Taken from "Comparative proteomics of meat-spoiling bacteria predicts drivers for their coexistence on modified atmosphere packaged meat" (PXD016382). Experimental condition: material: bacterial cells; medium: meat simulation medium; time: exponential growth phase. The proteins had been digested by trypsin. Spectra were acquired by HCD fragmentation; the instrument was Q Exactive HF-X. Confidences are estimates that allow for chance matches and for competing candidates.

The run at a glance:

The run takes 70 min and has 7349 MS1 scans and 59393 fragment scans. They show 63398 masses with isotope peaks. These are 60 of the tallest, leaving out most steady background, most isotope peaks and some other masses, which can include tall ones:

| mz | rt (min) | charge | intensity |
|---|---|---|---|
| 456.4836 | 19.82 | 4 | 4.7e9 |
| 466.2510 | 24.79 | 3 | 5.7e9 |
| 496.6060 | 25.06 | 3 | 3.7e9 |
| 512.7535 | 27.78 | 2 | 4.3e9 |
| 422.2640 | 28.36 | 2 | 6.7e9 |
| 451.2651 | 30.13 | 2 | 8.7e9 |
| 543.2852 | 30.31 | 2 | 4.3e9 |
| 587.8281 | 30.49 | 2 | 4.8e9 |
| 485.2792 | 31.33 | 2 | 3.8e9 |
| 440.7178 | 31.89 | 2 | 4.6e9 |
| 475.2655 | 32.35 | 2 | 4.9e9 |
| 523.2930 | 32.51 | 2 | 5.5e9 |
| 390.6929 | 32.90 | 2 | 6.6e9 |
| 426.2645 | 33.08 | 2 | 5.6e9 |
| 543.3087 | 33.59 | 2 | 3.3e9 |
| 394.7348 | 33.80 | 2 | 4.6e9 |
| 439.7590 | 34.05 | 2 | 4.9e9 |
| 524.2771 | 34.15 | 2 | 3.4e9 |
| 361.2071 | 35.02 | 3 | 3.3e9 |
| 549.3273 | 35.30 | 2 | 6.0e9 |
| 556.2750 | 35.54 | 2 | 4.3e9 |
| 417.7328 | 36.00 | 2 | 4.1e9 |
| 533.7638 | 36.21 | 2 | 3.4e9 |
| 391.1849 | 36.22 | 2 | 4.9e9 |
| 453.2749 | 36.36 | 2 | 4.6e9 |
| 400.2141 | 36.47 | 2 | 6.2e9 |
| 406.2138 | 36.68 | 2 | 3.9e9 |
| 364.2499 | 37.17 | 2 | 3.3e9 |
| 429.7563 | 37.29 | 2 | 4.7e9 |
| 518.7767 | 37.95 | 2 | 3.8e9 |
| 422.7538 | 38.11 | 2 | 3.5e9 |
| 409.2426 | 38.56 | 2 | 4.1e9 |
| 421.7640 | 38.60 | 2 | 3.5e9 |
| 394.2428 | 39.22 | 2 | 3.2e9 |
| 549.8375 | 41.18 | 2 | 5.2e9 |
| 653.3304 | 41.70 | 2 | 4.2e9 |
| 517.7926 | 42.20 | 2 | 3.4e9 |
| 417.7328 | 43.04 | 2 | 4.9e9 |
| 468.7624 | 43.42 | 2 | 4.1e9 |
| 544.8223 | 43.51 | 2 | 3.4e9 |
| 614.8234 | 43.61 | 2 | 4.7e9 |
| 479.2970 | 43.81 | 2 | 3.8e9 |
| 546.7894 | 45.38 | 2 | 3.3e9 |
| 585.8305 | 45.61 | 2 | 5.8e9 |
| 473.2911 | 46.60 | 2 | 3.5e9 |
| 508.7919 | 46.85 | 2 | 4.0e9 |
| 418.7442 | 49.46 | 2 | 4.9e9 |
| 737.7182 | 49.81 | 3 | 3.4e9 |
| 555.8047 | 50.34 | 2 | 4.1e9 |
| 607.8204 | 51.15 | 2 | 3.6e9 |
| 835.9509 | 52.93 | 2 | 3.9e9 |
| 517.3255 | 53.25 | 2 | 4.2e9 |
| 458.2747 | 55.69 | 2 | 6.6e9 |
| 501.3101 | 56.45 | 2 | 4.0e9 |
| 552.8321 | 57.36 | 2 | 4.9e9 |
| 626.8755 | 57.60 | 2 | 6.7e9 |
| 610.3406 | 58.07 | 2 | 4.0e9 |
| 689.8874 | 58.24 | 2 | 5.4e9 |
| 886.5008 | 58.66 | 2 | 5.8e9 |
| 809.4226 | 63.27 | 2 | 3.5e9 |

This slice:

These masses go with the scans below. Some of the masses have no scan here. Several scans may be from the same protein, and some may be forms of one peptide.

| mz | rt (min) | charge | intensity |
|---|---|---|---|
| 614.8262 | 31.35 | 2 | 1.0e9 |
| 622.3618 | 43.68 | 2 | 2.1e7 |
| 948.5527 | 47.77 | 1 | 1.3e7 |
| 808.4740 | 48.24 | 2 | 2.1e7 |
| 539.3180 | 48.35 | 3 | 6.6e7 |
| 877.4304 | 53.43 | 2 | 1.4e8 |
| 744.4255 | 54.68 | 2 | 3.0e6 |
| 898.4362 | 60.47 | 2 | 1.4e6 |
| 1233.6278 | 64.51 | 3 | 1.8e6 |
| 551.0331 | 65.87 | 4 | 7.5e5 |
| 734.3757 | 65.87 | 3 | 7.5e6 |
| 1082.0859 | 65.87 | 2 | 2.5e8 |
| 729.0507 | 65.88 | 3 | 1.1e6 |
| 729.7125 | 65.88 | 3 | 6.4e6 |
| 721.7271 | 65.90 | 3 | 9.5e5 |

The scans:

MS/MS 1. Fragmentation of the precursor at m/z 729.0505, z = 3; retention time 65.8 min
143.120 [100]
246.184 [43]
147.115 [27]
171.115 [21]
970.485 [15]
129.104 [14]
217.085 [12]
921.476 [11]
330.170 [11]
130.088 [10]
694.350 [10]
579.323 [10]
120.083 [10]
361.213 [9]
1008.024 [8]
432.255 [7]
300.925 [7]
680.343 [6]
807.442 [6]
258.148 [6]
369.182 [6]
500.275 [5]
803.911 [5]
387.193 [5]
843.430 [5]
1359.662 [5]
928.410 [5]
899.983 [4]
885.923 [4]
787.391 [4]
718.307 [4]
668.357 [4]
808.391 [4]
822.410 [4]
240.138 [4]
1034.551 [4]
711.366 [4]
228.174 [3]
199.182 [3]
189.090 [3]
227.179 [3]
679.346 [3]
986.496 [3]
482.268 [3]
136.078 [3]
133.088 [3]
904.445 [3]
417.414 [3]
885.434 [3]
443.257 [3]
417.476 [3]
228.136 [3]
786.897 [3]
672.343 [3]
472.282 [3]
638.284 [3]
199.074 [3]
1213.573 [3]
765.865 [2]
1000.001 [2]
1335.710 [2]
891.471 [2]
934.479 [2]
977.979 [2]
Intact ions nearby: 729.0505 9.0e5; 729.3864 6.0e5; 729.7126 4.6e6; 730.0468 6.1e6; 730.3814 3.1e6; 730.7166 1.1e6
Peak annotations: no assignments
Sequence: unidentified

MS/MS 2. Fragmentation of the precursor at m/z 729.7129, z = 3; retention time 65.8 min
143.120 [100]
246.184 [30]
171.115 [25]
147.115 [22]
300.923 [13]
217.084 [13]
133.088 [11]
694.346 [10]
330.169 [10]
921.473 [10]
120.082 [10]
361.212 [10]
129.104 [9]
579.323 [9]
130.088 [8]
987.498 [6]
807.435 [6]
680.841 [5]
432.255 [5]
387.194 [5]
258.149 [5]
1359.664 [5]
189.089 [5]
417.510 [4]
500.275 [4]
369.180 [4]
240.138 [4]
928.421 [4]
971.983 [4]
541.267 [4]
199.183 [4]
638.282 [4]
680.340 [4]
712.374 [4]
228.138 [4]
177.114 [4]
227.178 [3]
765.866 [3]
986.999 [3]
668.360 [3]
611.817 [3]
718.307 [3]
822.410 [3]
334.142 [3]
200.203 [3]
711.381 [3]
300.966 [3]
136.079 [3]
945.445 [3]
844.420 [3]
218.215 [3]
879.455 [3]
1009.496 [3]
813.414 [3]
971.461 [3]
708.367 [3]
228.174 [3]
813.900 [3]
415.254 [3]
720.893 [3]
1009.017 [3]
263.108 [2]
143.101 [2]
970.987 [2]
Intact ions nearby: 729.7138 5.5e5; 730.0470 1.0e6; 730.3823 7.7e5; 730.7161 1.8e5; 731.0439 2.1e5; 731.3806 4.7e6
Peak annotations: no assignments
Sequence: not identified

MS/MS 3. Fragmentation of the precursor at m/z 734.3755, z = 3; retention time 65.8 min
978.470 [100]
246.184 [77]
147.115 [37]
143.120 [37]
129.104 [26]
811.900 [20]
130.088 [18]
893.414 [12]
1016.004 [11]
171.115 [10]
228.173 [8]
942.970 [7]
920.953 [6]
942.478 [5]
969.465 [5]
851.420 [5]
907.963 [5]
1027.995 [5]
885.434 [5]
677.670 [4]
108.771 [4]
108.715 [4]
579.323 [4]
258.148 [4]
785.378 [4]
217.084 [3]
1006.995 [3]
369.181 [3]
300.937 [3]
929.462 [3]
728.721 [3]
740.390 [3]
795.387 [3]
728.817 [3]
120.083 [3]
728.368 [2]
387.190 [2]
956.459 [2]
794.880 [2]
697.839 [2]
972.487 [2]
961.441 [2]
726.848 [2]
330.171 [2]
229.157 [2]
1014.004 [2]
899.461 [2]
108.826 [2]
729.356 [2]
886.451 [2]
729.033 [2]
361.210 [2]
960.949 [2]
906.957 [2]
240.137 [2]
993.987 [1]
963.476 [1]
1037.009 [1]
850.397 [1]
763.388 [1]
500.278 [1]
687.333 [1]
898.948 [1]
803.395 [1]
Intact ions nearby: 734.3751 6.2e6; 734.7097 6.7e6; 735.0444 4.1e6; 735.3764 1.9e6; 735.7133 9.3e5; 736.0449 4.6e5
Peak annotations:
147.115	y1 +K
246.184	y2 +V
361.210	y3 +D
579.323	y5 +FA
687.333	y12^2+
794.880	y14^2+ +TN
851.420	y15^2+ +I
907.963	y16^2+ +L
972.487	y17^2+ +E
1016.004	y18^2+ +S
677.670	y18^3+
171.115	b2 +GI
258.148	b3 +S
387.190	b4 +E
500.278	b5 +L
129.104	y1-H2O
130.088	y1-NH3
228.173	y2-H2O
229.157	y2-NH3
963.476	y17-H2O^2+
1006.995	y18-H2O^2+
240.137	b3-H2O
369.181	b4-H2O
143.120	a2
728.368	prec-H2O^3+
217.084	internal SE
330.171	internal ISE
120.083	immonium F
795.387	y14^2+ iso1
Sequence: GISELITNPGFINLDFADVK with a calcium ion in place of two protons (+37.947 Da); the site is not settled
Reliability: high, 90%
From: Cell division protein FtsZ (ftsZ, A0A9Q3XW30)

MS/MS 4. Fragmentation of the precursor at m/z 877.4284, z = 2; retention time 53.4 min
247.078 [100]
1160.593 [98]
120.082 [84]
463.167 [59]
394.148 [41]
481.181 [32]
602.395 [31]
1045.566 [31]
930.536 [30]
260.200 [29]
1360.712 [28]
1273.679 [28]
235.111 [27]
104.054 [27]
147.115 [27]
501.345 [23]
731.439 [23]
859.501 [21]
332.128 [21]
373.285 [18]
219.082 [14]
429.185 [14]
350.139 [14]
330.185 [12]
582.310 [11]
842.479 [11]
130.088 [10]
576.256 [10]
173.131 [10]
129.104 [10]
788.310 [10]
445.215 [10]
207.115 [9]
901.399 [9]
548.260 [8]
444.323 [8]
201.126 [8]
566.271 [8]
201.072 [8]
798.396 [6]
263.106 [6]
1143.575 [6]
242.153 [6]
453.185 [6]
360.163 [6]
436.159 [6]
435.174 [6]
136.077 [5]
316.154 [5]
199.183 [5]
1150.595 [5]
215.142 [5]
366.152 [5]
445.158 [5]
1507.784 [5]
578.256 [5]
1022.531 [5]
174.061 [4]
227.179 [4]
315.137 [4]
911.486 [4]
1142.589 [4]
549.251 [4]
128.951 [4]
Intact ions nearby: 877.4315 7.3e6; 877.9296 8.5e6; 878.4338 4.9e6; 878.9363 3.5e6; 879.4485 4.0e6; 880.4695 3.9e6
Peak annotations:
147.115	y1 +K
260.200	y2 +I
373.285	y3 +I
444.323	y4 +A
501.345	y5 +G
602.395	y6 +T
731.439	y7 +E
859.501	y8 +Q
930.536	y9 +A
1045.566	y10 +D
1160.593	y11 +D
1273.679	y12 +I
1360.712	y13 +S
1507.784	y14 +F
247.078	b2 +MD
394.148	b3 +F
481.181	b4 +S
129.104	y1-H2O
130.088	y1-NH3
842.479	y8-NH3
1142.589	y11-H2O
1143.575	y11-NH3
463.167	b4-H2O
576.256	b5-H2O
219.082	a2
366.152	a3
453.185	a4
173.131	internal SI-CO
199.183	internal II-CO
201.126	internal SI
207.115	internal FS-CO
227.179	internal II
235.111	internal FS
242.153	internal GAI
263.106	internal DF
316.154	internal SID
332.128	internal DFS-H2O
350.139	internal DFS
104.054	immonium M
120.082	immonium F
Sequence: MDFSIDDAQETGAIIK
Reliability: very high, 99%
From: Cell division protein FtsZ (ftsZ, A0A9Q3XW30)

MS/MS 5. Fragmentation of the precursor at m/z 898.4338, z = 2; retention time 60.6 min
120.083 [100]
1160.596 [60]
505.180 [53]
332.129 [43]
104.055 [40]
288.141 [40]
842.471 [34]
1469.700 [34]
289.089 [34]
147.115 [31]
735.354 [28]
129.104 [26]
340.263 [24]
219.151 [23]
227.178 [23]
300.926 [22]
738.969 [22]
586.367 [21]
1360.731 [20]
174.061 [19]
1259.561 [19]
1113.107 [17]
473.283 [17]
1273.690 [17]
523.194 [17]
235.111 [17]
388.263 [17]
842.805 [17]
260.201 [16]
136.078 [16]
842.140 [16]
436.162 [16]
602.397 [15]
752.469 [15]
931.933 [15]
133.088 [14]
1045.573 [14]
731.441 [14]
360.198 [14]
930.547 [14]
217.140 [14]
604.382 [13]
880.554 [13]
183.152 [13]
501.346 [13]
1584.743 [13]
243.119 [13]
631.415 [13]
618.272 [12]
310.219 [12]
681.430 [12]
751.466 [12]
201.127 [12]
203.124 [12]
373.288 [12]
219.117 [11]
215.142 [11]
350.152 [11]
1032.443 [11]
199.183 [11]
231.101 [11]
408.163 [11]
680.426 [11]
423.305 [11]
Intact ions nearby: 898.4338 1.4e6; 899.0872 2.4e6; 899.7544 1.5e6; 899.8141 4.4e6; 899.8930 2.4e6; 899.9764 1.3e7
Relative to scan 4, this peptide measures about 42.01 Da heavier. Shared peaks include scan 4's y5, y6, y7, y9, y10, y11, y12 and y13. Shifted by that mass: scan 4's b2 to 289.089, b3 to 436.162, b4 to 523.194.
Peak annotations:
147.115	y1 +K
260.201	y2 +I
373.288	y3 +I
501.346	y5 +GA
602.397	y6 +T
731.441	y7 +E
930.547	y9 +AQ
1045.573	y10 +D
1160.596	y11 +D
1273.690	y12 +I
1360.731	y13 +S
174.061	b1 +(ac)-M
289.089	b2 +D
436.162	b3 +F
523.194	b4 +S
129.104	y1-H2O
842.471	y8-NH3
505.180	b4-H2O
618.272	b5-H2O
408.163	a3
104.055	immonium M
120.083	immonium F
Sequence: (ac)-MDFSIDDAQETGAIIK
Reliability: very high, 99%
From: Cell division protein FtsZ (ftsZ, A0A9Q3XW30)

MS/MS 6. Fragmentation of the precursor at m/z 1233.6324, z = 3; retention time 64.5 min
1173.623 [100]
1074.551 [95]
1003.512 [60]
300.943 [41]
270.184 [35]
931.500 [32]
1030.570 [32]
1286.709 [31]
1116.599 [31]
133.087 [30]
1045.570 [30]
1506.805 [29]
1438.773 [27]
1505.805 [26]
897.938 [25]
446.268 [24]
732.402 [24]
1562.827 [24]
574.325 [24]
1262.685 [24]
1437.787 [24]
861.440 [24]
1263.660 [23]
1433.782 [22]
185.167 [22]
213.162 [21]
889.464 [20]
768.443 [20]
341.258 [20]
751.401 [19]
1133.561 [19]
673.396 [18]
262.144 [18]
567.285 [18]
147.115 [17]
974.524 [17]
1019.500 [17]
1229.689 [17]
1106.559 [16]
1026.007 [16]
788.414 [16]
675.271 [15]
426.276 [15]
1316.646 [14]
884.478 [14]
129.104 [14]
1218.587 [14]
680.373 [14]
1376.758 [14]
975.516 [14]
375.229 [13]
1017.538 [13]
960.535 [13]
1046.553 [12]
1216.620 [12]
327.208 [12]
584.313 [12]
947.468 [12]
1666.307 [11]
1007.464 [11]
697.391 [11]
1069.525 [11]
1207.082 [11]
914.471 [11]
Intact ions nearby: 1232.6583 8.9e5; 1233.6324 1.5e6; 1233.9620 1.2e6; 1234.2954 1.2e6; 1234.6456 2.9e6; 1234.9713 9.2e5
Peak annotations:
147.115	y1 +K
262.144	y2 +D
375.229	y3 +L
446.268	y4 +A
574.325	y5 +Q
673.396	y6 +V
788.414	y7 +D
889.464	y8 +T
1003.512	y9 +N
1074.551	y10 +A
1173.623	y11 +V
1286.709	y12 +I
1433.782	y13 +F
1562.827	y14 +E
213.162	b2 +VI
270.184	b3 +G
426.276	b5 +VG
897.938	b19^2+
947.468	b20^2+ +V
1019.500	b22^2+ +SG
1133.561	b24^2+ +VE
1207.082	b25^2+ +F
129.104	y1-H2O
185.167	a2
327.208	internal IGVG
Sequence: VIGVGGGGSNAVNHM(ox)IEEGVSGVEFIVANTDVQALDK
Reliability: very high, 99%
From: Cell division protein FtsZ (ftsZ, A0A9Q3XW30)

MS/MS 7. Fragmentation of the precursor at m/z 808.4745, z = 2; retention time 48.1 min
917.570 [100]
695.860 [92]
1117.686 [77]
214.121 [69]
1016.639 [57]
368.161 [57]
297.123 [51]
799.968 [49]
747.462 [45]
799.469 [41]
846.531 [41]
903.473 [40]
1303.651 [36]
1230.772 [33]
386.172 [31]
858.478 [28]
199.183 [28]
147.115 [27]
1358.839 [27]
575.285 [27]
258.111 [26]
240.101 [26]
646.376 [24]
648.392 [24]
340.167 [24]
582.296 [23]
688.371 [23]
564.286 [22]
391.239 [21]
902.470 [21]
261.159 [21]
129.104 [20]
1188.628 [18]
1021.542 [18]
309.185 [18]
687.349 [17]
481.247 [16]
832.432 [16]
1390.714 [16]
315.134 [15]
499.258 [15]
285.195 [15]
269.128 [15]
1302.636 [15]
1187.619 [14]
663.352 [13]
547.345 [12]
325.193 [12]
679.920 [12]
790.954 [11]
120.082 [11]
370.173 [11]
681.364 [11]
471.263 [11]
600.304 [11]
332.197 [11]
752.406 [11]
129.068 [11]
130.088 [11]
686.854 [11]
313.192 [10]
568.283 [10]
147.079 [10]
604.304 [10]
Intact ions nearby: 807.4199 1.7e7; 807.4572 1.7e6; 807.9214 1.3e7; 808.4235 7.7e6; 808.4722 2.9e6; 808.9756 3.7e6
Peak annotations:
147.115	y1 +K
391.239	y3 +PF
547.345	y4 +R
648.392	y5 +T
747.462	y6 +V
846.531	y7 +V
917.570	y8 +A
1016.639	y9 +V
1117.686	y10 +T
1230.772	y11 +L
1358.839	y13 +GA
679.920	y13^2+
258.111	b2 +EQ
315.134	b3 +G
386.172	b4 +A
499.258	b5 +L
600.304	b6 +T
129.104	y1-H2O
130.088	y1-NH3
240.101	b2-H2O
297.123	b3-H2O
368.161	b4-H2O
481.247	b5-H2O
582.296	b6-H2O
681.364	b7-H2O
752.406	b8-H2O
471.263	a5
799.469	prec-H2O^2+
129.068	internal GA
120.082	immonium F
799.968	prec-H2O^2+ iso1
Sequence: EQGALTVAVVTRPFK
Reliability: very high, 99%
From: Cell division protein FtsZ (ftsZ, A0A9Q3XW30)
Another precursor seems to contribute: GGVVDGNIANLDDINK (2+), giving b3 214.121, y2 261.159, b4 313.192, y5 604.304, y8 902.470

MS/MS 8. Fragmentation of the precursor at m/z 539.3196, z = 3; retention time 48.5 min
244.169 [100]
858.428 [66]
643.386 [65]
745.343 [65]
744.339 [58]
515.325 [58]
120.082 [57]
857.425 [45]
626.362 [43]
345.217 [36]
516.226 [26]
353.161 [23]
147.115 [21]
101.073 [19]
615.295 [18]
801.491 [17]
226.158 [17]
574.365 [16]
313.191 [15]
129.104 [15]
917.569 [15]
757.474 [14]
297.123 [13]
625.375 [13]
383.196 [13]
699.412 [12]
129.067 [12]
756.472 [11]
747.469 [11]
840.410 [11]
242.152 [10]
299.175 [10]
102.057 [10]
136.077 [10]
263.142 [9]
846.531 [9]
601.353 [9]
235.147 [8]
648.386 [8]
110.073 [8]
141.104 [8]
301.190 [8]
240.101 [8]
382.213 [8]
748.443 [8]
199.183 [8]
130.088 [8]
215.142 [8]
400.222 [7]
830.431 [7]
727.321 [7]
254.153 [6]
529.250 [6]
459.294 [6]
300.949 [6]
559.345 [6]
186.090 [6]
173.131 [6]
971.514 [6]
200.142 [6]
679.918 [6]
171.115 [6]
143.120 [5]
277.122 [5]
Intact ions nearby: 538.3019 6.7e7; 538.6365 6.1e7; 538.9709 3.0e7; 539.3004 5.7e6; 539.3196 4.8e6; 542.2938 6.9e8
The same neutral mass as scan 7, at another charge and at about the same time. Shared peaks include that scan's y1, y5, y6, y7, y8 and y13^2+.
Peak annotations:
147.115	y1 +K
648.386	y5
747.469	y6 +V
846.531	y7 +V
917.569	y8 +A
459.294	y8^2+
559.345	y10^2+ +TV
679.918	y13^2+ +GAL
129.104	y1-H2O
130.088	y1-NH3
240.101	b2-H2O
297.123	b3-H2O
102.057	a1
101.073	immonium Q
120.082	immonium F
Sequence: EQGALTVAVVTRPFK
Reliability: high, 85%
Other contenders: something unlisted [very low, 15%]
From: Cell division protein FtsZ (ftsZ, A0A9Q3XW30)
Another precursor seems to contribute: NTHYVELIQGITPK (3+), giving y2 244.169, y3 345.217, b3 353.161, y5 515.325, b4 516.226, b5 615.295, y6 643.386, b6 744.339, y7 756.472, b7 857.425

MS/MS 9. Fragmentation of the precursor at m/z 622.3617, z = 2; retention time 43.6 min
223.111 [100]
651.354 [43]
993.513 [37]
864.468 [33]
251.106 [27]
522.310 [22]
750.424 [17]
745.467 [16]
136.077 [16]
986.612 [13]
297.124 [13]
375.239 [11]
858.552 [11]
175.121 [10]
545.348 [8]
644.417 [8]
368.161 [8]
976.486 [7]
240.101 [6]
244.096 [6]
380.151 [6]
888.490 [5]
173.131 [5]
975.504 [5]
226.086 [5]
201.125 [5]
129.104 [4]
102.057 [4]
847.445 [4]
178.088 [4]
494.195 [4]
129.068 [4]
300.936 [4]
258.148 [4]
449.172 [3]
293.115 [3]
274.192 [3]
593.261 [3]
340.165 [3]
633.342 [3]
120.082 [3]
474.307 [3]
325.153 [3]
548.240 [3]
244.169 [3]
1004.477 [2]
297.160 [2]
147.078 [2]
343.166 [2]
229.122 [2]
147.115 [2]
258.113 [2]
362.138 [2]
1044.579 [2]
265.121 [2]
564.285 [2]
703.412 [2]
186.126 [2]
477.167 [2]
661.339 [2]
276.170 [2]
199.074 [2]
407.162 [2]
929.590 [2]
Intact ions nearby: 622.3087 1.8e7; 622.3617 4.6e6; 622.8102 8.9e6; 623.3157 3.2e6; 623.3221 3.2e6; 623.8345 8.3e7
Compared with scan 7, this peptide measures about 372.23 Da lighter. The peaks in common include scan 7's b2. Shifted by that mass: that scan's y4 to 175.121 (y1 here), y5 to 276.170 (y2 here), y6 to 375.239 (y3 here), y7 to 474.307 (y4 here), y8 to 545.348 (y5 here).
Peak annotations:
175.121	y1 +R
276.170	y2 +T
375.239	y3 +V
474.307	y4 +V
545.348	y5 +A
644.417	y6 +V
745.467	y7 +T
858.552	y8 +L
929.590	y9 +A
986.612	y10 +G
258.113	b2 +EQ
240.101	b2-H2O
297.124	b3-H2O
368.161	b4-H2O
102.057	a1
Sequence: EQGALTVAVVTR
Reliability: very high, 99%
From: Cell division protein FtsZ (ftsZ, A0A9Q3XW30)

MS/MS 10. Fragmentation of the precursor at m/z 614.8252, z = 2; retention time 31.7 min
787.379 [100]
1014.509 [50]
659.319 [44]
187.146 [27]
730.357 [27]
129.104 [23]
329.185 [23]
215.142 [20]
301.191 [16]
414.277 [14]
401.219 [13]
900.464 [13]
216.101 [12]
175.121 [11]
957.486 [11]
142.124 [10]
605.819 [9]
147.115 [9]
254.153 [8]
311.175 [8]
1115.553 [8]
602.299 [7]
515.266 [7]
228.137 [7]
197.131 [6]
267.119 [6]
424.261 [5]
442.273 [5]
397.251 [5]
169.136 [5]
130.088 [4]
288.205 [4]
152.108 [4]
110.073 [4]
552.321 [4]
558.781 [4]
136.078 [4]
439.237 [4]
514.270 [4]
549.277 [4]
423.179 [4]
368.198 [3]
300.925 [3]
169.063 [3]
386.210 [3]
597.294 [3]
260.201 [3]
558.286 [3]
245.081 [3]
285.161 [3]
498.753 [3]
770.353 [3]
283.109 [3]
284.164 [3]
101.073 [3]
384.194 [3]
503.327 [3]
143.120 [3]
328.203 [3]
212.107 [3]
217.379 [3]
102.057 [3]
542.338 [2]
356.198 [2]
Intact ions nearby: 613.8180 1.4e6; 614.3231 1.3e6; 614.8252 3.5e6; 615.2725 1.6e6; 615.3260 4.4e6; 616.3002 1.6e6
Peak annotations:
175.121	y1 +R
401.219	y3 +PE
515.266	y4 +N
602.299	y5 +S
659.319	y6 +G
730.357	y7 +A
787.379	y8 +G
900.464	y9 +L
957.486	y10 +G
1014.509	y11 +G
1115.553	y12 +T
558.286	y12^2+
215.142	b2 +LT
329.185	b4 +GG
442.273	b5 +L
384.194	y3-NH3
770.353	y8-NH3
498.753	y11-H2O^2+
549.277	y12-H2O^2+
197.131	b2-H2O
254.153	b3-H2O
311.175	b4-H2O
424.261	b5-H2O
552.321	b7-H2O
187.146	a2
301.191	a4
414.277	a5
605.819	prec-H2O^2+
212.107	internal NP
216.101	internal TGG
228.137	internal GGL
285.161	internal GGLG
102.057	immonium E
Sequence: LTGGLGAGSNPER
Reliability: very high, 99%
From: Cell division protein FtsZ (ftsZ, A0A9Q3XW30)

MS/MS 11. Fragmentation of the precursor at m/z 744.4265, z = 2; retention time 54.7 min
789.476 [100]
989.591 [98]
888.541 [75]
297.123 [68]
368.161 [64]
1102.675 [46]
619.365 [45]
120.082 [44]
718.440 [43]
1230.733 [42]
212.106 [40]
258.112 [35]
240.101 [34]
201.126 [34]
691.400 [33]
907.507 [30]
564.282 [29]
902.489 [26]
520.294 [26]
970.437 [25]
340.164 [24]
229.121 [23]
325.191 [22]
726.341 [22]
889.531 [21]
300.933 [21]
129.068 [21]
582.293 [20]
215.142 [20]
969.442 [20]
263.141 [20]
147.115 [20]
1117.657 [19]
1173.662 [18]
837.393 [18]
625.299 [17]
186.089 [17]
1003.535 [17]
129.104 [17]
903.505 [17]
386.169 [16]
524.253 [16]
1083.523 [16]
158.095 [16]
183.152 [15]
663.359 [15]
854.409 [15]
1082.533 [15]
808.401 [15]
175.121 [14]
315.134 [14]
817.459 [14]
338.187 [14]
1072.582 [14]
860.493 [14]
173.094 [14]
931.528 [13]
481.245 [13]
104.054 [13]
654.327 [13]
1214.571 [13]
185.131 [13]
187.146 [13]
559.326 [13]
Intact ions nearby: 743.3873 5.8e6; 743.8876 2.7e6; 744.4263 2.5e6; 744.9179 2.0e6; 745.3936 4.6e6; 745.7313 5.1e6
Relative to scan 7, the neutral mass is about 128.10 Da lighter. The peaks in common include scan 7's b2, b3 and b4. Shifted by that mass: scan 7's y3 to 263.141 (y2 here), y5 to 520.294 (y4 here), y6 to 619.365 (y5 here), y7 to 718.440 (y6 here), y8 to 789.476 (y7 here).
Peak annotations:
263.141	y2 +PF
520.294	y4 +TR
619.365	y5 +V
718.440	y6 +V
789.476	y7 +A
888.541	y8 +V
989.591	y9 +T
1102.675	y10 +L
1230.733	y12 +GA
258.112	b2 +EQ
315.134	b3 +G
386.169	b4 +A
240.101	b2-H2O
297.123	b3-H2O
368.161	b4-H2O
481.245	b5-H2O
582.293	b6-H2O
129.068	internal GA
158.095	internal QG-CO
185.131	internal AL
186.089	internal QG
187.146	internal LT-CO
201.126	internal TV
215.142	internal LT
120.082	immonium F
Sequence: EQGALTVAVVTRPF
Reliability: very high, 99%
From: Cell division protein FtsZ (ftsZ, A0A9Q3XW30)

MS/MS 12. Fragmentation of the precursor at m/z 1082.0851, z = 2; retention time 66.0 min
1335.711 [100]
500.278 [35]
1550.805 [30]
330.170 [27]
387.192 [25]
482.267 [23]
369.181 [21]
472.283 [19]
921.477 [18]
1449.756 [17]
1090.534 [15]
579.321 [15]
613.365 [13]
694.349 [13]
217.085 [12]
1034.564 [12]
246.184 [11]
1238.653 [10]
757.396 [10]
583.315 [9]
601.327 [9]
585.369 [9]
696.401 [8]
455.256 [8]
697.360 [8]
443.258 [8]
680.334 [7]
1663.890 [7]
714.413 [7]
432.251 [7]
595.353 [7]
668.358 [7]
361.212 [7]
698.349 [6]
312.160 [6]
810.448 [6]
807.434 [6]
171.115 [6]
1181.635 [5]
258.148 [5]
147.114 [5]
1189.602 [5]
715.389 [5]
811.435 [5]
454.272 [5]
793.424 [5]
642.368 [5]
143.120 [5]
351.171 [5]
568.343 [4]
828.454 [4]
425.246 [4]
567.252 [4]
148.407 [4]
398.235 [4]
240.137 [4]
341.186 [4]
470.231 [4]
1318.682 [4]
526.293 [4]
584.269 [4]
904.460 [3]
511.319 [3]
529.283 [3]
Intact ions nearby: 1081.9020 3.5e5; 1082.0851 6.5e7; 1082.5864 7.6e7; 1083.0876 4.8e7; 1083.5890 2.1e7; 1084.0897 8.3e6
Against scan 3, the neutral mass is about 37.95 Da lighter. The peaks in common include that scan's b2, b3, b4, b5, y1, y2, y3 and y5. Shifted by that mass, divided by the ion's charge: scan 3's y12^2+ to 668.358.
Peak annotations:
147.114	y1 +K
246.184	y2 +V
361.212	y3 +D
432.251	y4 +A
579.321	y5 +F
694.349	y6 +D
807.434	y7 +L
921.477	y8 +N
1034.564	y9 +I
1181.635	y10 +F
1238.653	y11 +G
1335.711	y12 +P
668.358	y12^2+
1449.756	y13 +N
1550.805	y14 +T
1663.890	y15 +I
171.115	b2 +GI
258.148	b3 +S
387.192	b4 +E
500.278	b5 +L
613.365	b6 +I
714.413	b7 +T
828.454	b8 +N
904.460	y8-NH3
1318.682	y12-NH3
240.137	b3-H2O
369.181	b4-H2O
482.267	b5-H2O
595.353	b6-H2O
696.401	b7-H2O
810.448	b8-H2O
811.435	b8-NH3
143.120	a2
472.283	a5
585.369	a6
217.085	internal SE
312.160	internal ISE-H2O
330.170	internal ISE
443.258	internal ISEL
529.283	internal PGFIN
642.368	internal PGFINL
Sequence: GISELITNPGFINLDFADVK
Reliability: very high, 99%
From: Cell division protein FtsZ (ftsZ, A0A9Q3XW30)

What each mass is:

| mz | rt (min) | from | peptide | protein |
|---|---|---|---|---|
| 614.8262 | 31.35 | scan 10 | LTGGLGAGSNPER | ftsZ |
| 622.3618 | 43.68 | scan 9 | EQGALTVAVVTR | ftsZ |
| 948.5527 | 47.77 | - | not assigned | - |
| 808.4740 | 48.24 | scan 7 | EQGALTVAVVTRPFK | ftsZ |
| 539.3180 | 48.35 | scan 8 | EQGALTVAVVTRPFK | ftsZ |
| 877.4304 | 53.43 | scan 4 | MDFSIDDAQETGAIIK | ftsZ |
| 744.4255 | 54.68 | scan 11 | EQGALTVAVVTRPF | ftsZ |
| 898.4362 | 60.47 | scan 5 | (ac)-MDFSIDDAQETGAIIK | ftsZ |
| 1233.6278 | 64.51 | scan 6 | VIGVGGGGSNAVNHM(ox)IEEGVSGVEFIVANTDVQALDK | ftsZ |
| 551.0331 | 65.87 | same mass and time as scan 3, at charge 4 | GISELITNPGFINLDFADVK, carrying a calcium ion in place of two protons (+37.947 Da) at an undetermined site | ftsZ |
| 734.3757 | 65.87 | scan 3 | GISELITNPGFINLDFADVK with a calcium ion in place of two protons (+37.947 Da); the site is not settled | ftsZ |
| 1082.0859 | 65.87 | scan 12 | GISELITNPGFINLDFADVK | ftsZ |
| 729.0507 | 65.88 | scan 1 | not assigned | - |
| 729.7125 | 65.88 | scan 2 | not assigned | - |
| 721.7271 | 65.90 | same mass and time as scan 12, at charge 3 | GISELITNPGFINLDFADVK | ftsZ |

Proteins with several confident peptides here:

- Scans 3, 4, 5, 6, 7, 8, 9, 10, 11 and 12: 7 peptides of Cell division protein FtsZ (ftsZ, A0A9Q3XW30). These scans cover residues 1-53, 66-78, 124-138 and 197-216 of its 434 residues.